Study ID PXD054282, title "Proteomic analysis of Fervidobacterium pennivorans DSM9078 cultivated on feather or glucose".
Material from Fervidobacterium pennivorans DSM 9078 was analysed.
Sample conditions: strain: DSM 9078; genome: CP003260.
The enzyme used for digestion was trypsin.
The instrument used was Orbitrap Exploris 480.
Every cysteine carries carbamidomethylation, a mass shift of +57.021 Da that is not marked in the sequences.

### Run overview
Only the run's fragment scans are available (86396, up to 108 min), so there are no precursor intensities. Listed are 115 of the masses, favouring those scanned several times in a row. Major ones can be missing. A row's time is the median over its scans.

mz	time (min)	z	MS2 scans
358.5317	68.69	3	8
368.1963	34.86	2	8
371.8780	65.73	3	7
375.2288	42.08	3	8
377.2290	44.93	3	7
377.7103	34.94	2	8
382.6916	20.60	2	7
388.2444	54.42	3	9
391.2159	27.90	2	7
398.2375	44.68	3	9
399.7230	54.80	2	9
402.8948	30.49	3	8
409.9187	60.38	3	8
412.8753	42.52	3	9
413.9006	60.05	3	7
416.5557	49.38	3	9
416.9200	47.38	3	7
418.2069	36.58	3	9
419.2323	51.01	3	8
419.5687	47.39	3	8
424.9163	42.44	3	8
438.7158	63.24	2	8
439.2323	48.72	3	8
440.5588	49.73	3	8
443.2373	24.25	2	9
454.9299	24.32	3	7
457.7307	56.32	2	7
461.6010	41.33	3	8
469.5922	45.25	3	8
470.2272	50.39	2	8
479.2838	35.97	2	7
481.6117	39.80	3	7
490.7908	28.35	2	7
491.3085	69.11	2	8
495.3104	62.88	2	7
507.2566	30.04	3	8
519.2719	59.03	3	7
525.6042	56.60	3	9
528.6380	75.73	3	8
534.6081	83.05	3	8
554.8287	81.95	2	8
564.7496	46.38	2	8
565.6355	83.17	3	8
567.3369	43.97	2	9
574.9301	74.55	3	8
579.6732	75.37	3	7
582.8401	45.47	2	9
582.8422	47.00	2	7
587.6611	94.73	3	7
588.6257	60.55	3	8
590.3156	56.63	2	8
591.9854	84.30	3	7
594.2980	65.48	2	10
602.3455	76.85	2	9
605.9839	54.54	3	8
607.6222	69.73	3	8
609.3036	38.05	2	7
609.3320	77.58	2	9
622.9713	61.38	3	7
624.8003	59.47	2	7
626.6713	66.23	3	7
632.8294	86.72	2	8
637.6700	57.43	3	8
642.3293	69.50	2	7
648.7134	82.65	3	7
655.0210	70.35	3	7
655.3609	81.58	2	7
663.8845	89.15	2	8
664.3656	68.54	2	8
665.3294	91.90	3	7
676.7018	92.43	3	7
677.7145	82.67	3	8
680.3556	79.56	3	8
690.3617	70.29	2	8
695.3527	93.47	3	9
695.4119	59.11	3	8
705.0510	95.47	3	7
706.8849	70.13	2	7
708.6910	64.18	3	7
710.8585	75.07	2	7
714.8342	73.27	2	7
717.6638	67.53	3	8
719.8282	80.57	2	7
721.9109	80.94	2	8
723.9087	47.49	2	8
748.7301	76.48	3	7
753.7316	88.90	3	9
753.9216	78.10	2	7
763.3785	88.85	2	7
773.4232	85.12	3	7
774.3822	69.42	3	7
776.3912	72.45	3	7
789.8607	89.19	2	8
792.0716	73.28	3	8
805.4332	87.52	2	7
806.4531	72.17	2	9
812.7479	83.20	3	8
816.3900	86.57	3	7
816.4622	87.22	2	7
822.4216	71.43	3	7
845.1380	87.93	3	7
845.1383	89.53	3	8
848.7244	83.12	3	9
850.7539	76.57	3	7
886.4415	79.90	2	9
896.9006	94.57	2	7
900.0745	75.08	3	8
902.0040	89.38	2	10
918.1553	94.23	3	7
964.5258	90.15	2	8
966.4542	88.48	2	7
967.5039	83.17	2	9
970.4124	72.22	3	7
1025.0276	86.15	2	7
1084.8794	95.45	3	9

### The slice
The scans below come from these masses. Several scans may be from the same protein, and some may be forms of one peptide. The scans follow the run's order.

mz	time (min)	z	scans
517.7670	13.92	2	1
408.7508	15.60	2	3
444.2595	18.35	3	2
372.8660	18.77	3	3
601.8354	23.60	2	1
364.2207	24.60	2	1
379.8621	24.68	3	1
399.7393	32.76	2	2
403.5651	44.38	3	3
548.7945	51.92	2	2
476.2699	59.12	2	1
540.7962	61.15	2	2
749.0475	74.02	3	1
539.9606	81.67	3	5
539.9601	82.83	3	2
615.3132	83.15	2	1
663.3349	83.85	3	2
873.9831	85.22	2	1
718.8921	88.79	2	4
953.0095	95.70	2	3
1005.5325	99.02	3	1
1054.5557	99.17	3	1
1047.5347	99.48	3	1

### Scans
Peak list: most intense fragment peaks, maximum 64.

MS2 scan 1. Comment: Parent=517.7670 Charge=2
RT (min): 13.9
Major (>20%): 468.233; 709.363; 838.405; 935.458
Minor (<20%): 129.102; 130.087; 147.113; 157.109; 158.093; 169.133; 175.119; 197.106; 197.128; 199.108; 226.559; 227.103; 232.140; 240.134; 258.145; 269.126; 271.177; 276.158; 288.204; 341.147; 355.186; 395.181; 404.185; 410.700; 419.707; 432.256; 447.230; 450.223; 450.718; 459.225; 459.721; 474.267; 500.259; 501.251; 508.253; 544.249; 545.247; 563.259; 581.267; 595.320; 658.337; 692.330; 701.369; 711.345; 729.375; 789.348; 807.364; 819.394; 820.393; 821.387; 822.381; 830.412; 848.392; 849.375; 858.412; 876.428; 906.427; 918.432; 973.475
Hits: {"VPENYREK": "high"}
Protein: Probable glycine dehydrogenase (decarboxylating) subunit 1 (gcvPA, H9UCE7)
Assigned peaks: y7^2+ (468.233); y6 (838.405); y5 (709.363); y7 (935.458); PE internal (227.103); PE-CO internal (199.108); y1-H2O (129.102); y7-NH3^2+ (459.721); a2 (169.133); b2 (197.128); y7-H2O^2+ (459.225); y5-NH3 (692.330); y4 (595.320); y1 (147.113); y6-H2O (820.393); y1-NH3 (130.087); y6^2+ (419.707); y6-H2O^2+ (410.700); y2 (276.158); y3 (432.256); PEN internal (341.147); y7-NH3 (918.432); PENYRE internal (789.348); ENYR internal (563.259); y2-H2O (258.145); y5^2+ (355.186)

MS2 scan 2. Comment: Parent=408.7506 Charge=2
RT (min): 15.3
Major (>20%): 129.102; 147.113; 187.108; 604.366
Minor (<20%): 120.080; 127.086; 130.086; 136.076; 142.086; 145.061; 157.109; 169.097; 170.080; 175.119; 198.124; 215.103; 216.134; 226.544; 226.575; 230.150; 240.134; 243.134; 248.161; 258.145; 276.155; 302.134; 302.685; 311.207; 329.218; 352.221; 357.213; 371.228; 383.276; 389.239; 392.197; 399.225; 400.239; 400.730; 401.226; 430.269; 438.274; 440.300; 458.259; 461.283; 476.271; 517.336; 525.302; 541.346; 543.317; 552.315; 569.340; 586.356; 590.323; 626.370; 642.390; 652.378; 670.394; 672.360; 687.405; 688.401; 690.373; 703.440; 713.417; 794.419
Hits: {"RIIGETK": "low", "RLIGETK": "low"}
The I/L forms fit the peaks equally well.
Protein: Probable glycine dehydrogenase (decarboxylating) subunit 1 (gcvPA, H9UCE7)
Assigned peaks (first sequence): y1-H2O (129.102); y1 (147.113); y1-NH3 (130.086); b5 (569.340); y2 (248.161); a5 (541.346); a6 (642.390); b6 (670.394); y2-H2O (230.150); b3 (383.276); b4 (440.300); parent-NH3^2+ (400.239); b6-H2O (652.378); b5-NH3 (552.315)

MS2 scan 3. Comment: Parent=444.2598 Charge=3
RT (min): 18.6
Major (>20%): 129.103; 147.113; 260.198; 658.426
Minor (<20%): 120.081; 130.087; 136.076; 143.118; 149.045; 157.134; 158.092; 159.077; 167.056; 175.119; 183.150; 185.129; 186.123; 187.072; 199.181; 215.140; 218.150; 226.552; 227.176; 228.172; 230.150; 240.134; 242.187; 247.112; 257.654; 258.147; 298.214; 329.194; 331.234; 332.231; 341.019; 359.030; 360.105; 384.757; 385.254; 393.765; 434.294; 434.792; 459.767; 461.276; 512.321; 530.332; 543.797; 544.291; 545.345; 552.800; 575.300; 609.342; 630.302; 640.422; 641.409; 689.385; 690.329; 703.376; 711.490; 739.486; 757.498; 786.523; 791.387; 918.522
Hits: {"IIGETKDIEGKK": "low", "LIGETKDIEGKK": "low"}
The I/L forms fit the peaks equally well.
Protein: Probable glycine dehydrogenase (decarboxylating) subunit 1 (gcvPA, H9UCE7)
Assigned peaks (first sequence): y1-H2O (129.103); y1 (147.113); y1-NH3 (130.087); a2 (199.181); y10^2+ (552.800); y6 (689.385); y11^2+ (609.342); y8^2+ (459.767); y3 (332.231); y8 (918.522); b2 (227.176); y10-NH3^2+ (544.291); y10-H2O^2+ (543.797); y4 (461.276)
Another precursor seems to contribute: VKIRLEK (2+, m/z 443.30): b2 (228.172); y4 (545.345); y5 (658.426); b6 (739.486); y6 (786.523)

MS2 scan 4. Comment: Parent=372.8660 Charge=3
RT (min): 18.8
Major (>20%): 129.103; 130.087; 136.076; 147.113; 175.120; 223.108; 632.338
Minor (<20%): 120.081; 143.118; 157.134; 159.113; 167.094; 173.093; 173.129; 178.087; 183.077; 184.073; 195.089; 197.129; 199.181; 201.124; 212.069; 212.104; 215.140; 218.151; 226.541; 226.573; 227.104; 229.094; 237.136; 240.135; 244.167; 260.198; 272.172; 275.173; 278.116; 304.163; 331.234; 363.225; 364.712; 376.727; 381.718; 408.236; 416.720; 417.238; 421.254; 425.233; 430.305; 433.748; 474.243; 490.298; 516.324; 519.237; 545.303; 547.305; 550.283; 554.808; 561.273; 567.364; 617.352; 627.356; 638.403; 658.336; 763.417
Hits: {"SYNNAHVLAK": "high"}
Protein: Probable glycine dehydrogenase (decarboxylating) subunit 1 (gcvPA, H9UCE7)
Assigned peaks: a2 (223.108); y1-H2O (129.103); Imm-Y (136.076); y1 (147.113); y1-NH3 (130.087); y2 (218.151); y6 (638.403); y5 (567.364); y2-NH3 (201.124); y4 (430.305); y3 (331.234); y8-NH3^2+ (425.233); AHVL internal (421.254); y7^2+ (376.727); y8^2+ (433.748)

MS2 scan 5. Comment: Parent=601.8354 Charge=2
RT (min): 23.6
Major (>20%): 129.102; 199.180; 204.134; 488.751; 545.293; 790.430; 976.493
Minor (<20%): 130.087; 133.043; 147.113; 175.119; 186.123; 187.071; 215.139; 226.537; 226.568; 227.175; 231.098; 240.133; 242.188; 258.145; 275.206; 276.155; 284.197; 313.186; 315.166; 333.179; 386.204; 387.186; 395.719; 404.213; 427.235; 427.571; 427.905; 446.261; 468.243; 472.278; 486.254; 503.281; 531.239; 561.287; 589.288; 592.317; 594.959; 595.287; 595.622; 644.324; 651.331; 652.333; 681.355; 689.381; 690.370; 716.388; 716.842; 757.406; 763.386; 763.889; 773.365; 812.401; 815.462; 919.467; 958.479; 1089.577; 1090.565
Hits: {"IIGETKDIEGK": "low", "LIGETKDIEGK": "low"}
The I/L forms fit the peaks equally well.
Protein: Probable glycine dehydrogenase (decarboxylating) subunit 1 (gcvPA, H9UCE7)
Assigned peaks (first sequence): y9 (976.493); a2 (199.180); y1-H2O (129.102); y9^2+ (488.751); y10^2+ (545.293); y2 (204.134); y7 (790.430); b2 (227.175); y1 (147.113); y10 (1089.577); y5 (561.287); y9-H2O (958.479); y1-NH3 (130.087); y4 (446.261); y6 (689.381); b7 (757.406); b3 (284.197); y8 (919.467); y3 (333.179); y7^2+ (395.719); KDIE internal (486.254); y2-H2O (186.123); b8-NH3^2+ (427.235); y3-H2O (315.166); GE internal (187.071); ET internal (231.098)

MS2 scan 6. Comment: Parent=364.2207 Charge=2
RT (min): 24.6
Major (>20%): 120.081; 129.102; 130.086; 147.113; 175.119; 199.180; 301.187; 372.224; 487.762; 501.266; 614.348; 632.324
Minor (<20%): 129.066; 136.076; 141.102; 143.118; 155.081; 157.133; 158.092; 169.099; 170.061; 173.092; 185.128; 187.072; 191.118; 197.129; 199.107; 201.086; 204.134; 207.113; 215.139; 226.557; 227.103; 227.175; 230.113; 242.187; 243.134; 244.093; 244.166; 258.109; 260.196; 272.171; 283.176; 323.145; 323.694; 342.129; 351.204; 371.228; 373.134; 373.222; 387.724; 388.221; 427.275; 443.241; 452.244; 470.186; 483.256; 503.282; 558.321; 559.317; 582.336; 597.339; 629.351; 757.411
Hits: {"LLEAPGK": "high"}
Protein: Probable glycine dehydrogenase (decarboxylating) subunit 1 (gcvPA, H9UCE7)
Assigned peaks: y3 (301.187); y1-H2O (129.102); a2 (199.180); y1 (147.113); y1-NH3 (130.086); y5 (501.266); y4 (372.224); y6 (614.348); y2 (204.134); y5-H2O (483.256); b2 (227.175); y3-H2O (283.176)

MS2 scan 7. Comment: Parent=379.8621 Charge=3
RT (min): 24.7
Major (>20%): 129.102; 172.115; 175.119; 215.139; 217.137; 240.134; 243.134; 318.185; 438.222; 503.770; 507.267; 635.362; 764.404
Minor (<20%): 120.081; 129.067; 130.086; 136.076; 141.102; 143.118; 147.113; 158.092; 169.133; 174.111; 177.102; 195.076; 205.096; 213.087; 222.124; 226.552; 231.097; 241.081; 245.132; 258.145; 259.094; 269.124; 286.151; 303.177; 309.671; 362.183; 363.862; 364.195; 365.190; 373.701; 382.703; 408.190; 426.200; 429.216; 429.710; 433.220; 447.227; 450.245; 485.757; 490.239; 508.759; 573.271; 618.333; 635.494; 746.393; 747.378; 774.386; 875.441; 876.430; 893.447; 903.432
Hits: {"MLEEKGFQR": "high"}
Protein: Probable glycine dehydrogenase (decarboxylating) subunit 1 (gcvPA, H9UCE7)
Assigned peaks: y4 (507.267); a2 (217.137); y7-H2O^2+ (438.222); y6 (764.404); y5 (635.362); LE-CO internal (215.139); y1 (175.119); y5^2+ (318.185); y8^2+ (503.770); EK-H2O internal (240.134); LE internal (243.134); y6-H2O^2+ (373.701); y7 (893.447); y2 (303.177); y3 (450.245); y7^2+ (447.227); Imm-F (120.081); y5-NH3^2+ (309.671); EE-CO internal (231.097); y6^2+ (382.703); y2-NH3 (286.151); b2 (245.132); y6-H2O (746.393); y1-NH3 (158.092); y4-NH3 (490.239); y5-NH3 (618.333); EE-H2O internal (241.081); y6-NH3 (747.378); GF-CO internal (177.102); EE internal (259.094); y3-NH3 (433.220); GF internal (205.096); y7-H2O (875.441); EK internal (258.145)

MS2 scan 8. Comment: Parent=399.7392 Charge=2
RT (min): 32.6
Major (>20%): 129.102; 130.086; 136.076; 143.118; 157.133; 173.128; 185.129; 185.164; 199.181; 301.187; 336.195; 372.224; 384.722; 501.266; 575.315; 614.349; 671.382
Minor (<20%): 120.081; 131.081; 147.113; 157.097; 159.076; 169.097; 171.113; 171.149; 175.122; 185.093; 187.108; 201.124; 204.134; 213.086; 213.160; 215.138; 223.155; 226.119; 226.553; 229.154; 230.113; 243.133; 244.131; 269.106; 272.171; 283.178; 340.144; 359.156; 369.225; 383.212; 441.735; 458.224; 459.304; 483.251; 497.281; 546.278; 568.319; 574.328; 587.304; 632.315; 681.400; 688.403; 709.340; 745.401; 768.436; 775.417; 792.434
Against scan 6, this peptide measures about 71.04 Da heavier. The peaks in common include scan 6's y1, y2, y3, y4, y5 and y6.
Hits: {"ALLEAPGK": "high"}
Protein: Probable glycine dehydrogenase (decarboxylating) subunit 1 (gcvPA, H9UCE7)
Assigned peaks: a2 (157.133); y3 (301.187); y1-H2O (129.102); y6 (614.349); b2 (185.129); y4 (372.224); y1-NH3 (130.086); y5 (501.266); y1 (147.113); y2 (204.134); APG internal (226.119); y5-H2O (483.251); y3-H2O (283.178); y2-NH3 (187.108)

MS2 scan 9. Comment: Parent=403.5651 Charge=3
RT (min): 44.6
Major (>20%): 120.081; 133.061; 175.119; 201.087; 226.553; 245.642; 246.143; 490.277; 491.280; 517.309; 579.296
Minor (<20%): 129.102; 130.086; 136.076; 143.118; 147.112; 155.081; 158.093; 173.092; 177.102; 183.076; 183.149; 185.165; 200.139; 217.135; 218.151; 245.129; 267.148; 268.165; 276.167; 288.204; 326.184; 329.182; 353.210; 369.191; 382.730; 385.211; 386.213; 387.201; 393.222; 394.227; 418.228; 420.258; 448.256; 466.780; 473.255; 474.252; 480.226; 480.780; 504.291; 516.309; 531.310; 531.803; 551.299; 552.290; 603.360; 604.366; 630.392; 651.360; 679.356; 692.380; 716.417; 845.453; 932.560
Hits: {"KGYVMILQTR": "high"}
Protein: Probable glycine dehydrogenase (decarboxylating) subunit 1 (gcvPA, H9UCE7)
Assigned peaks: y4 (517.309); y1 (175.119); b5 (579.296); y5 (630.392); b4 (448.256); b7-H2O^2+ (394.227); y2 (276.167); b6 (692.380); y3-H2O (386.213); y3-NH3 (387.201); a5 (551.299); Imm-Y (136.076); y1-NH3 (158.093); a4 (420.258)

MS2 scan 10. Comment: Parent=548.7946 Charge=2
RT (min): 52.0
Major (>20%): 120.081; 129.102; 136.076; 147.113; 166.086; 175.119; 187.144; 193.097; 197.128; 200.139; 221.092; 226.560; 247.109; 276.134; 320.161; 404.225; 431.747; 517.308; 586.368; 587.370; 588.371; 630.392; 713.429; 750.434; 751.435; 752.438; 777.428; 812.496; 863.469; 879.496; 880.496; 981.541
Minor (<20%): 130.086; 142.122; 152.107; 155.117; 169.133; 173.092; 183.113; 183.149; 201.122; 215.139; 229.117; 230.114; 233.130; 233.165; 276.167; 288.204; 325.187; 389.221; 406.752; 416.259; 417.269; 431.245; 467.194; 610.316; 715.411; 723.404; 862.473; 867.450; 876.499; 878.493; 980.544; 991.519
Relative to scan 9, this peptide measures about 112.10 Da lighter. The peaks in common include that scan's y1, y2, y4 and y5. Moved by the same mass: that scan's b5 to 467.194 (b4 here).
Hits: {"GYVM[Oxidation]ILQTR": "high"}
Protein: Probable glycine dehydrogenase (decarboxylating) subunit 1 (gcvPA, H9UCE7)
Assigned peaks: Imm-Y (136.076); a2 (193.097); y5 (630.392); y6-CH4SO (713.429); y4 (517.308); b2 (221.092); y1 (175.119); y6 (777.428); y7-CH4SO (812.496); y3 (404.225); b3 (320.161); y7 (876.499); y2 (276.167); y6^2+ (389.221); b4 (467.194)

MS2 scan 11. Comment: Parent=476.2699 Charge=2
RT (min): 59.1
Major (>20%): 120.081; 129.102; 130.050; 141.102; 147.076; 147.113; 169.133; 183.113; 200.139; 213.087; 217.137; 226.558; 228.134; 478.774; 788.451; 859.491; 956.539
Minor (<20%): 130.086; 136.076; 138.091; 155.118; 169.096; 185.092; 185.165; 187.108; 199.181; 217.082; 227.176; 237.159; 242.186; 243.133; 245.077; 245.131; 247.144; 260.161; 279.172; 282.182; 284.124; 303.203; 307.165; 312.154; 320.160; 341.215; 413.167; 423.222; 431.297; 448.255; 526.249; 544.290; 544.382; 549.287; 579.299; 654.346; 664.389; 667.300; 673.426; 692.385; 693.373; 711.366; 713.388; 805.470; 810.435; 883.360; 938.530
Against scan 9, the neutral mass is about 257.15 Da lighter. Recurring here: scan 9's b4, b5 and b6. Shifted by that mass: that scan's y4 to 260.161 (y2 here).
Hits: {"KGYVMILQ": "fairly high"}
Protein: Probable glycine dehydrogenase (decarboxylating) subunit 1 (gcvPA, H9UCE7)
Assigned peaks: y1 (147.076); y1-NH3 (130.050); b7-NH3 (788.451); Imm-Y (136.076); b6 (692.385); b2-NH3 (169.096); b5 (579.299); y2 (260.161); a6 (664.389); y2-NH3 (243.133); b4 (448.255); b7 (805.470)

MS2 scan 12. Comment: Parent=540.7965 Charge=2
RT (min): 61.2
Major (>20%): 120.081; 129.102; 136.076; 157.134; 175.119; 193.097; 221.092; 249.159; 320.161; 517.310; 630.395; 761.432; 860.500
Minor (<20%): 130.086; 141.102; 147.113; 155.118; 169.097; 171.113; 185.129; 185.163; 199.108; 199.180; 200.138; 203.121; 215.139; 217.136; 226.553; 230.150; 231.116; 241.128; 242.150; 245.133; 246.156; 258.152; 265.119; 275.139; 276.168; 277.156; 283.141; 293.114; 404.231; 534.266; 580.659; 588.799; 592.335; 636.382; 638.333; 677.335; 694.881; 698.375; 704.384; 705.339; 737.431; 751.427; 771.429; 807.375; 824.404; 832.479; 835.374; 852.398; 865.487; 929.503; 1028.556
Relative to scan 10, this peptide measures about 16.00 Da lighter. Shared peaks include that scan's b2, b3, y1, y2, y3, y4 and y5. Moved by the same mass: that scan's y6 to 761.432, y7 to 860.500.
Hits: {"GYVMILQTR": "high"}
Protein: Probable glycine dehydrogenase (decarboxylating) subunit 1 (gcvPA, H9UCE7)
Assigned peaks: Imm-Y (136.076); y6 (761.432); a2 (193.097); y5 (630.395); b2 (221.092); y4 (517.310); y7 (860.500); b3 (320.161); y1 (175.119); VM-CO internal (203.121); y3 (404.231); MI-CO internal (217.136); y2 (276.168); LQ internal (242.150); VM internal (231.116); MI internal (245.133); y2-H2O (258.152)

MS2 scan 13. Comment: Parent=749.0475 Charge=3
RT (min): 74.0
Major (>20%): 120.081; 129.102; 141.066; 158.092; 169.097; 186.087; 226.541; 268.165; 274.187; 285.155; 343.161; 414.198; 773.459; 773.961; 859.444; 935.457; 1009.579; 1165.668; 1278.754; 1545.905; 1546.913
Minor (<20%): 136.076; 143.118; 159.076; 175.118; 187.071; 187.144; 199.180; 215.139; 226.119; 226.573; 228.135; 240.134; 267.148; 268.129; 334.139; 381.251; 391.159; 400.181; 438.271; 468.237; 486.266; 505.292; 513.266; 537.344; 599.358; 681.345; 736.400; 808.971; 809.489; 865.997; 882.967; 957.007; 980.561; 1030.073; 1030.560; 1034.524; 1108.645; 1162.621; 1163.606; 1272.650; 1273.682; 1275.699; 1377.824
Hits: {"GEFFNEFVIKVPENYREK": "fairly high"}
Protein: Probable glycine dehydrogenase (decarboxylating) subunit 1 (gcvPA, H9UCE7)
Assigned peaks: Imm-F (120.081); y7 (935.457); y1-H2O (129.102); y8 (1034.524); y9 (1162.621); a2 (159.076); b2 (187.071); y7^2+ (468.237); Imm-Y (136.076); y10 (1275.699); y14^2+ (882.967); b3 (334.139)
Another precursor seems to contribute: NAVDLNAPAVIGVPANKLPDVR (3+, m/z 748.42): y1 (175.118); b2 (186.087); y2 (274.187); b3 (285.155); b4 (400.181); y4 (486.266); b5 (513.266); y9 (1009.579); y10 (1108.645); y11 (1165.668); y12 (1278.754); y13 (1377.824); y15 (1545.905)

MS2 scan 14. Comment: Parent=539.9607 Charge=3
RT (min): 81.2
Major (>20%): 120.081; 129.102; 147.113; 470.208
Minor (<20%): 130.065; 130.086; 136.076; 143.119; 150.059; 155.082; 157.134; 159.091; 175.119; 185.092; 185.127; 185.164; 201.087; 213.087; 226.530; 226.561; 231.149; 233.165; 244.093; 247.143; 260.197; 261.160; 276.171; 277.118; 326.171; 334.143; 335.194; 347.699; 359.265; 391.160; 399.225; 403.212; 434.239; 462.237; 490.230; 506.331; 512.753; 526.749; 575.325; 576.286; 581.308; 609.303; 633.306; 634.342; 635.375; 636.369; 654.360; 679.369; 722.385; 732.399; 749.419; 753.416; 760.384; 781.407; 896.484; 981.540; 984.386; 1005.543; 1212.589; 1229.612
Hits: {"IFKGEFFNEFVIK": "high"}
Protein: Probable glycine dehydrogenase (decarboxylating) subunit 1 (gcvPA, H9UCE7)
Assigned peaks: Imm-F (120.081); y1-H2O (129.102); y1 (147.113); y2 (260.197); y6 (749.419); y1-NH3 (130.086); FNE internal (391.160); a2 (233.165); y5 (635.375); b6 (722.385); FKGE internal (462.237); y4 (506.331); y10 (1229.612); FK internal (276.171); NE internal (244.093); y3 (359.265); NEFV internal (490.230); EF internal (277.118); y10-NH3 (1212.589); y7 (896.484); y6-NH3 (732.399); b2 (261.160); FV internal (247.143)

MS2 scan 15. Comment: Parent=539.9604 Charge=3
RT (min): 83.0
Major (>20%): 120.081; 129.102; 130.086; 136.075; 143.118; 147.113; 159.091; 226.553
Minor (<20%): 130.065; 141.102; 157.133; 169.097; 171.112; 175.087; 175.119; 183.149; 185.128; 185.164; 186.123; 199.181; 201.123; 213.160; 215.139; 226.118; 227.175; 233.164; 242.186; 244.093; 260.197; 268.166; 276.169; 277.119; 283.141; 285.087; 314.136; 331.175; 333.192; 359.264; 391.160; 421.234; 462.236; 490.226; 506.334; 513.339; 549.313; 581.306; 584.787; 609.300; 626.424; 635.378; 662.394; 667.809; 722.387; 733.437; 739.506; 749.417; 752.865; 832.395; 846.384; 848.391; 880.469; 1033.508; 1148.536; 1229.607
The same precursor as scan 14, but 2 min later. The peaks in common include scan 14's b6, y1, y2, y3, y4, y5, y6 and y10.
Hits: {"IFKGEFFNEFVIK": "high"}
Protein: Probable glycine dehydrogenase (decarboxylating) subunit 1 (gcvPA, H9UCE7)
Assigned peaks: Imm-F (120.081); y1-H2O (129.102); y1 (147.113); y1-NH3 (130.086); b3-H2O^2+ (186.123); y2 (260.197); y6 (749.417); FNE internal (391.160); FKG internal (333.192); a2 (233.164); b6 (722.387); y4 (506.334); y10 (1229.607); FKGE internal (462.236); y2-H2O (242.186); NEFV internal (490.226); y5 (635.378); y3 (359.264)

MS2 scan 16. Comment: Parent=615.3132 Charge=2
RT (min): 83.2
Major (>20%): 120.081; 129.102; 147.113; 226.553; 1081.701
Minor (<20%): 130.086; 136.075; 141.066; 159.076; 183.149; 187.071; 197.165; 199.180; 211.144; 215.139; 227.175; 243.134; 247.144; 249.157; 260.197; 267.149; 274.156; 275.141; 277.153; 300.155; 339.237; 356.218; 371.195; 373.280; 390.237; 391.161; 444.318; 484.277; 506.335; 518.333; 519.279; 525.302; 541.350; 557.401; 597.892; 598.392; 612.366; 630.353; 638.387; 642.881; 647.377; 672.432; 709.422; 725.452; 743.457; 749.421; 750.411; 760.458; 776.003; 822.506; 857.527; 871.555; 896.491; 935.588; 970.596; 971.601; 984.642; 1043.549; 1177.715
Against scan 15, the neutral mass is about 388.25 Da lighter. The peaks in common include that scan's y1, y2, y4 and y6.
Hits: {"GEFFNEFVIK": "high"}
Protein: Probable glycine dehydrogenase (decarboxylating) subunit 1 (gcvPA, H9UCE7)
Assigned peaks: y1-H2O (129.102); Imm-F (120.081); y1 (147.113); y1-NH3 (130.086); y2 (260.197); a2 (159.076); y6 (749.421); b2 (187.071); y7 (896.491); FNE internal (391.161); y8 (1043.549); y4 (506.335)
Another precursor seems to contribute: KYLLELPLKADIALIK (3+, m/z 614.39): y3 (373.280); y4 (444.318); b4 (518.333); y5 (557.401); b5 (647.377); y6 (672.432); b6 (760.458); y8 (871.555); b8 (970.596); y9 (984.642); y10 (1081.701)

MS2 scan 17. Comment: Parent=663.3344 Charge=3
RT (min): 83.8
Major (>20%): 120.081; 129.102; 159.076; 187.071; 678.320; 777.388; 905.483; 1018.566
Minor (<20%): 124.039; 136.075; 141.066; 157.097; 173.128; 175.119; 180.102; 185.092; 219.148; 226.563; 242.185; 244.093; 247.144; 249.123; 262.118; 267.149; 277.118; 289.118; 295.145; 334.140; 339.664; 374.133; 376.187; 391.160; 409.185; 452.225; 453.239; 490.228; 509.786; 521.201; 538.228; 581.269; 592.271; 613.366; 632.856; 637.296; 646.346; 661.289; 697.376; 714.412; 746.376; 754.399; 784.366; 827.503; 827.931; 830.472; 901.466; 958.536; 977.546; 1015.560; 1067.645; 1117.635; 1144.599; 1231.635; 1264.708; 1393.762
Compared with scan 13, this peptide measures about 257.14 Da lighter. The peaks in common include that scan's b2 and b3. Shifted by that mass, divided by the ion's charge: scan 13's y7 to 678.320 (y5 here), y7^2+ to 339.664 (y5^2+ here), y8 to 777.388 (y6 here), y9 to 905.483 (y7 here), y10 to 1018.566 (y8 here).
Hits: {"GEFFNEFVIKVPENYR": "high"}
Protein: Probable glycine dehydrogenase (decarboxylating) subunit 1 (gcvPA, H9UCE7)
Assigned peaks: Imm-F (120.081); y5 (678.320); y7 (905.483); a2 (159.076); y8 (1018.566); y6 (777.388); b2 (187.071); FNE internal (391.160); FF-CO internal (267.149); y9 (1117.635); y13^2+ (827.931); y12^2+ (754.399); NE internal (244.093); y1 (175.119); NEFV internal (490.228); y14^2+ (901.466); y10 (1264.708); EFFN internal (538.228); b3 (334.140); y5^2+ (339.664); Imm-Y (136.075); FN internal (262.118); IK internal (242.185); y3 (452.225); y10^2+ (632.856); FF internal (295.145); FV internal (247.144); y5-NH3 (661.289); y11^2+ (697.376); EFV internal (376.187); y4 (581.269); FFN internal (409.185); EF internal (277.118); EF-CO internal (249.123); FV-CO internal (219.148); y8^2+ (509.786)

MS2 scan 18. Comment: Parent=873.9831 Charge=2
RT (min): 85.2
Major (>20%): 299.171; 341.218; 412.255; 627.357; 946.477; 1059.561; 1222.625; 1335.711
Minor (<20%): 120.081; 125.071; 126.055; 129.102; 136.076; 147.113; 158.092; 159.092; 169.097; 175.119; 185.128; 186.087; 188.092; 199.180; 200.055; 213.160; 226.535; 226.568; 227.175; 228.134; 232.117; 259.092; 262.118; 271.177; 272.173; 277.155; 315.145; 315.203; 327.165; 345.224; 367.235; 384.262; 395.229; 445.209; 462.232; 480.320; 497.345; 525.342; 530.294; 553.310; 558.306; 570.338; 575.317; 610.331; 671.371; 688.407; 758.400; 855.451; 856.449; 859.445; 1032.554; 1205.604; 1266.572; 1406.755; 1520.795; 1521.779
Hits: {"LINAIYLSTMGPQGLR": "high"}
Protein: Probable glycine dehydrogenase (decarboxylating) subunit 1 (gcvPA, H9UCE7)
Assigned peaks: y11 (1222.625); y9 (946.477); y10 (1059.561); b4 (412.255); INA internal (299.171); y6 (627.357); b3 (341.218); y12 (1335.711); y8 (859.445); a2 (199.180); b2 (227.175); y7 (758.400); NA internal (186.087); y14 (1520.795); Imm-Y (136.076); y1 (175.119); y13 (1406.755); y5 (570.338); a4 (384.262); NAIY internal (462.232); y1-NH3 (158.092); b5 (525.342); IN internal (228.134); y3 (345.224); b6 (688.407); IY internal (277.155); a5 (497.345); b4-NH3 (395.229); y2-NH3 (271.177); y6-NH3 (610.331); y11-NH3 (1205.604); b6-NH3 (671.371); AI internal (185.128); y5-NH3 (553.310)

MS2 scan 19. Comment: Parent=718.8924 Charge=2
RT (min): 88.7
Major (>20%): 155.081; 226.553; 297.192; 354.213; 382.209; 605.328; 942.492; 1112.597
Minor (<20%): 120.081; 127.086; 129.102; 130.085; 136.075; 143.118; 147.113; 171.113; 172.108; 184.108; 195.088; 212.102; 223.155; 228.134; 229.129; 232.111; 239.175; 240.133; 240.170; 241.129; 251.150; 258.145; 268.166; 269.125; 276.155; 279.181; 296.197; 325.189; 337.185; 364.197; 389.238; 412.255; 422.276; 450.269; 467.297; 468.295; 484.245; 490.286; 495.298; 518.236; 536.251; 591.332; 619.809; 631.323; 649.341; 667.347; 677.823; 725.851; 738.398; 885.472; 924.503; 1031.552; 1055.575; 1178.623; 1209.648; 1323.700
Hits: {"LGGPGIGFFTTLEK": "high"}
Protein: Probable glycine dehydrogenase (decarboxylating) subunit 1 (gcvPA, H9UCE7)
Assigned peaks: y8 (942.492); a5 (354.213); a4 (297.192); GP internal (155.081); y11^2+ (605.328); b5 (382.209); y10 (1112.597); a6 (467.297); Imm-F (120.081); GGP internal (212.102); y6 (738.398); GGPG internal (269.125); y5 (591.332); y1 (147.113); y7 (885.472); GP-CO internal (127.086); y1-H2O (129.102); y2-H2O (258.145); y4 (490.286); y2 (276.155); y9 (1055.575); y3 (389.238); b2 (171.113); PGI internal (268.166); y1-NH3 (130.085); b3 (228.134); y13 (1323.700); b4 (325.189); b6 (495.298); a2 (143.118); b5-H2O (364.197); y11 (1209.648)

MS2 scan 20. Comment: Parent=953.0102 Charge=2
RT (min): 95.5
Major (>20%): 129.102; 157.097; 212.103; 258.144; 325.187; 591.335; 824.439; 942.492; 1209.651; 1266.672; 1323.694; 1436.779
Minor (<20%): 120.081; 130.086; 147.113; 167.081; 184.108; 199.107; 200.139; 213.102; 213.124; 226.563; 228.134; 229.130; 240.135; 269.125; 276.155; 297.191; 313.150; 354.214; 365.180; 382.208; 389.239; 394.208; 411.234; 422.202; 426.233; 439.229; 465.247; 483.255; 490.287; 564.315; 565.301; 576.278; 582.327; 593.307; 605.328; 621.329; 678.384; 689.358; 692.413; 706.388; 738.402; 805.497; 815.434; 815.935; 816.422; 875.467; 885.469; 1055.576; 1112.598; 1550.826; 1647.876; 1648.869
Relative to scan 19, the neutral mass is about 468.24 Da heavier. Recurring here: that scan's y6, y7, y8, y9, y10, y11, y11^2+ and y13.
Hits: {"GVTPNLGGPGIGFFTTLEK": "high"}
Protein: Probable glycine dehydrogenase (decarboxylating) subunit 1 (gcvPA, H9UCE7)
Assigned peaks: PN internal (212.103); y13 (1323.694); y8 (942.492); y11 (1209.651); y12 (1266.672); PNL internal (325.187); y16^2+ (824.439); a2 (129.102); b3 (258.144); b2 (157.097); y14 (1436.779); y5 (591.335); y6 (738.402); y1 (147.113); y16 iso1 (1648.869); PNLG internal (382.208); y16 (1647.876); y2 (276.155); y4 (490.287); y3 (389.239); Imm-F (120.081); PN-CO internal (184.108); y15 (1550.826); b6 (582.327); TPN internal (313.150); y7 (885.469); TP internal (199.107); y10 (1112.598); y9 (1055.576); b6-H2O (564.315); y16-NH3^2+ (815.935); b3-H2O (240.135); PNLGG internal (439.229); TPNL internal (426.233); y1-NH3 (130.086); b6-NH3 (565.301); IGFF internal (465.247); NL-CO internal (200.139); b7-H2O (621.329); NL internal (228.134); GGPG internal (269.125); y11^2+ (605.328); y16-H2O^2+ (815.434)

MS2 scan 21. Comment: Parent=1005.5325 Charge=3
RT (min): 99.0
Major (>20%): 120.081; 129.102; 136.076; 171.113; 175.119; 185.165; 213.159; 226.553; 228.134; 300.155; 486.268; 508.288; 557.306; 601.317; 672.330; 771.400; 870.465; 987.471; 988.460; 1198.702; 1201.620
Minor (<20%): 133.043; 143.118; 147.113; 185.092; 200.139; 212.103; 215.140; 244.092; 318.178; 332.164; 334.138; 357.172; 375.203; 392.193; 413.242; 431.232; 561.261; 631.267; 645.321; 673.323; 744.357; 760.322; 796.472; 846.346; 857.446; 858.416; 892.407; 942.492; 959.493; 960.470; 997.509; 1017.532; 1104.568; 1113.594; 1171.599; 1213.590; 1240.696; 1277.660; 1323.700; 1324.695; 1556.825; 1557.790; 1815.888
Hits: {"GADIVVGEGQALGVTPNLGGPGIGFFTTLEK": "low"}
Protein: Probable glycine dehydrogenase (decarboxylating) subunit 1 (gcvPA, H9UCE7), if the peptide is right
Assigned peaks: Imm-F (120.081); y1-H2O (129.102); y8 (942.492); y13 iso1 (1324.695); b3 (244.092); y1 (147.113); y13 (1323.700); b11 (997.509); b4 (357.172)

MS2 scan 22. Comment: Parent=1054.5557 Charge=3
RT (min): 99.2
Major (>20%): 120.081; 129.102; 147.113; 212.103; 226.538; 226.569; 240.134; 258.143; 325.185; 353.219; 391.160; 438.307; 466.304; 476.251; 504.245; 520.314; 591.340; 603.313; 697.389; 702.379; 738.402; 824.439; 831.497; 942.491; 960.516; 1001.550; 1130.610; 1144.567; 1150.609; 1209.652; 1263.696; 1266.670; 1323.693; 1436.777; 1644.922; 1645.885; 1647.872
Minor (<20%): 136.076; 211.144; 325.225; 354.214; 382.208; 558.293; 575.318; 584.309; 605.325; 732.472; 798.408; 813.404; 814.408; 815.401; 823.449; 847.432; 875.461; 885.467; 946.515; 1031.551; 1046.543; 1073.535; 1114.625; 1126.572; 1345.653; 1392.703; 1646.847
Against scan 20, the neutral mass is about 1256.64 Da heavier. Recurring here: scan 20's y8, y11, y11^2+, y12, y13, y14, y16 and y16^2+.
Hits: {"FGADIVVGEGQALGVTPNLGGPGIGFFTTLEK": "high"}
Protein: Probable glycine dehydrogenase (decarboxylating) subunit 1 (gcvPA, H9UCE7)
Assigned peaks: y8 (942.491); y13 (1323.693); PN internal (212.103); y11 (1209.652); y16 (1647.872); Imm-F (120.081); y12 (1266.670); y16^2+ (824.439); y1-H2O (129.102); b4 (391.160); y1 (147.113); b6 (603.313); b12 (1144.567); PNL internal (325.185); b7 (702.379); y5 (591.340); y2-H2O (258.143); b5 (504.245); a5 (476.251); y6 (738.402); y14 (1436.777); PNLG internal (382.208); y11^2+ (605.325); a6 (575.318); y7 (885.467)

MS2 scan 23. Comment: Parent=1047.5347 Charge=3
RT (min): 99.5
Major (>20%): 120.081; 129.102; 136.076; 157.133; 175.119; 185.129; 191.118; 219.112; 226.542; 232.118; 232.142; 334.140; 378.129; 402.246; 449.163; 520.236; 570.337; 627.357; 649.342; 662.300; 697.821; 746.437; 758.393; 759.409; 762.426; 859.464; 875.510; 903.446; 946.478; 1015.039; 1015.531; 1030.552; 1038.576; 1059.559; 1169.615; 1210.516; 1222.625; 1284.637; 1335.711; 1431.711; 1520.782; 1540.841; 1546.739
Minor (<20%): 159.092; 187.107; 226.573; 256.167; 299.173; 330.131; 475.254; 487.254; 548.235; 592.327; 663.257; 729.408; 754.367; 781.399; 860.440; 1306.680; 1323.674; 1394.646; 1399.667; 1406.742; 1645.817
Against scan 18, this peptide measures about 1393.63 Da heavier. Shared peaks include that scan's y6, y7, y9, y10, y11, y12, y13 and y14.
Hits: {"ATSNICSNQAYIALINAIYLSTMGPQGLR": "fairly high"}
Protein: Probable glycine dehydrogenase (decarboxylating) subunit 1 (gcvPA, H9UCE7)
Assigned peaks: y9 (946.478); y11 (1222.625); y6 (627.357); Imm-Y (136.076); y19-H2O^2+ (1038.576); y10 (1059.559); y1 (175.119); y5 (570.337); y7 (758.393); y12 (1335.711); y14 (1520.782); b11 (1210.516); b5 (487.254); INA internal (299.173); b13 (1394.646); y13 (1406.742)

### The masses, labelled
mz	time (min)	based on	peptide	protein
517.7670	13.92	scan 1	VPENYREK	gcvPA
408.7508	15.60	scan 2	RIIGETK (I or L uncertain)	gcvPA
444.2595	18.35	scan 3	IIGETKDIEGKK (I or L uncertain)	gcvPA
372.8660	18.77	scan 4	SYNNAHVLAK	gcvPA
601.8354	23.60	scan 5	IIGETKDIEGK (I or L uncertain)	gcvPA
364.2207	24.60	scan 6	LLEAPGK	gcvPA
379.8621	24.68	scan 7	MLEEKGFQR	gcvPA
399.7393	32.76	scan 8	ALLEAPGK	gcvPA
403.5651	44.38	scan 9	KGYVMILQTR	gcvPA
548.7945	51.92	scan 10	GYVM[Oxidation]ILQTR	gcvPA
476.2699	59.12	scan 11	KGYVMILQ	gcvPA
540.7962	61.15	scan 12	GYVMILQTR	gcvPA
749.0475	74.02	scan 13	GEFFNEFVIKVPENYREK	gcvPA
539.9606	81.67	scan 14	IFKGEFFNEFVIK	gcvPA
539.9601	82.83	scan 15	IFKGEFFNEFVIK	gcvPA
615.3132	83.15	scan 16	GEFFNEFVIK	gcvPA
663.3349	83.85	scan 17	GEFFNEFVIKVPENYR	gcvPA
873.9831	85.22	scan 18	LINAIYLSTMGPQGLR	gcvPA
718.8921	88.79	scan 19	LGGPGIGFFTTLEK	gcvPA
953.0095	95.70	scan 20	GVTPNLGGPGIGFFTTLEK	gcvPA
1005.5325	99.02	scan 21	GADIVVGEGQALGVTPNLGGPGIGFFTTLEK (only a guess)	gcvPA, if the peptide is right
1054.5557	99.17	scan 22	FGADIVVGEGQALGVTPNLGGPGIGFFTTLEK	gcvPA
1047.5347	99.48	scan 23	ATSNICSNQAYIALINAIYLSTMGPQGLR	gcvPA

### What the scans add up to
- Scans 1, 2, 3, 4, 5, 6, 7, 8, 9, 10, 11, 12, 13, 14, 15, 16, 17, 18, 19, 20, 22 and 23: 20 peptides of Probable glycine dehydrogenase (decarboxylating) subunit 1 (gcvPA, H9UCE7). These scans cover residues 246-285, 293-314, 323-351 and 357-396 of its 444 residues. Scan 21 may belong here too.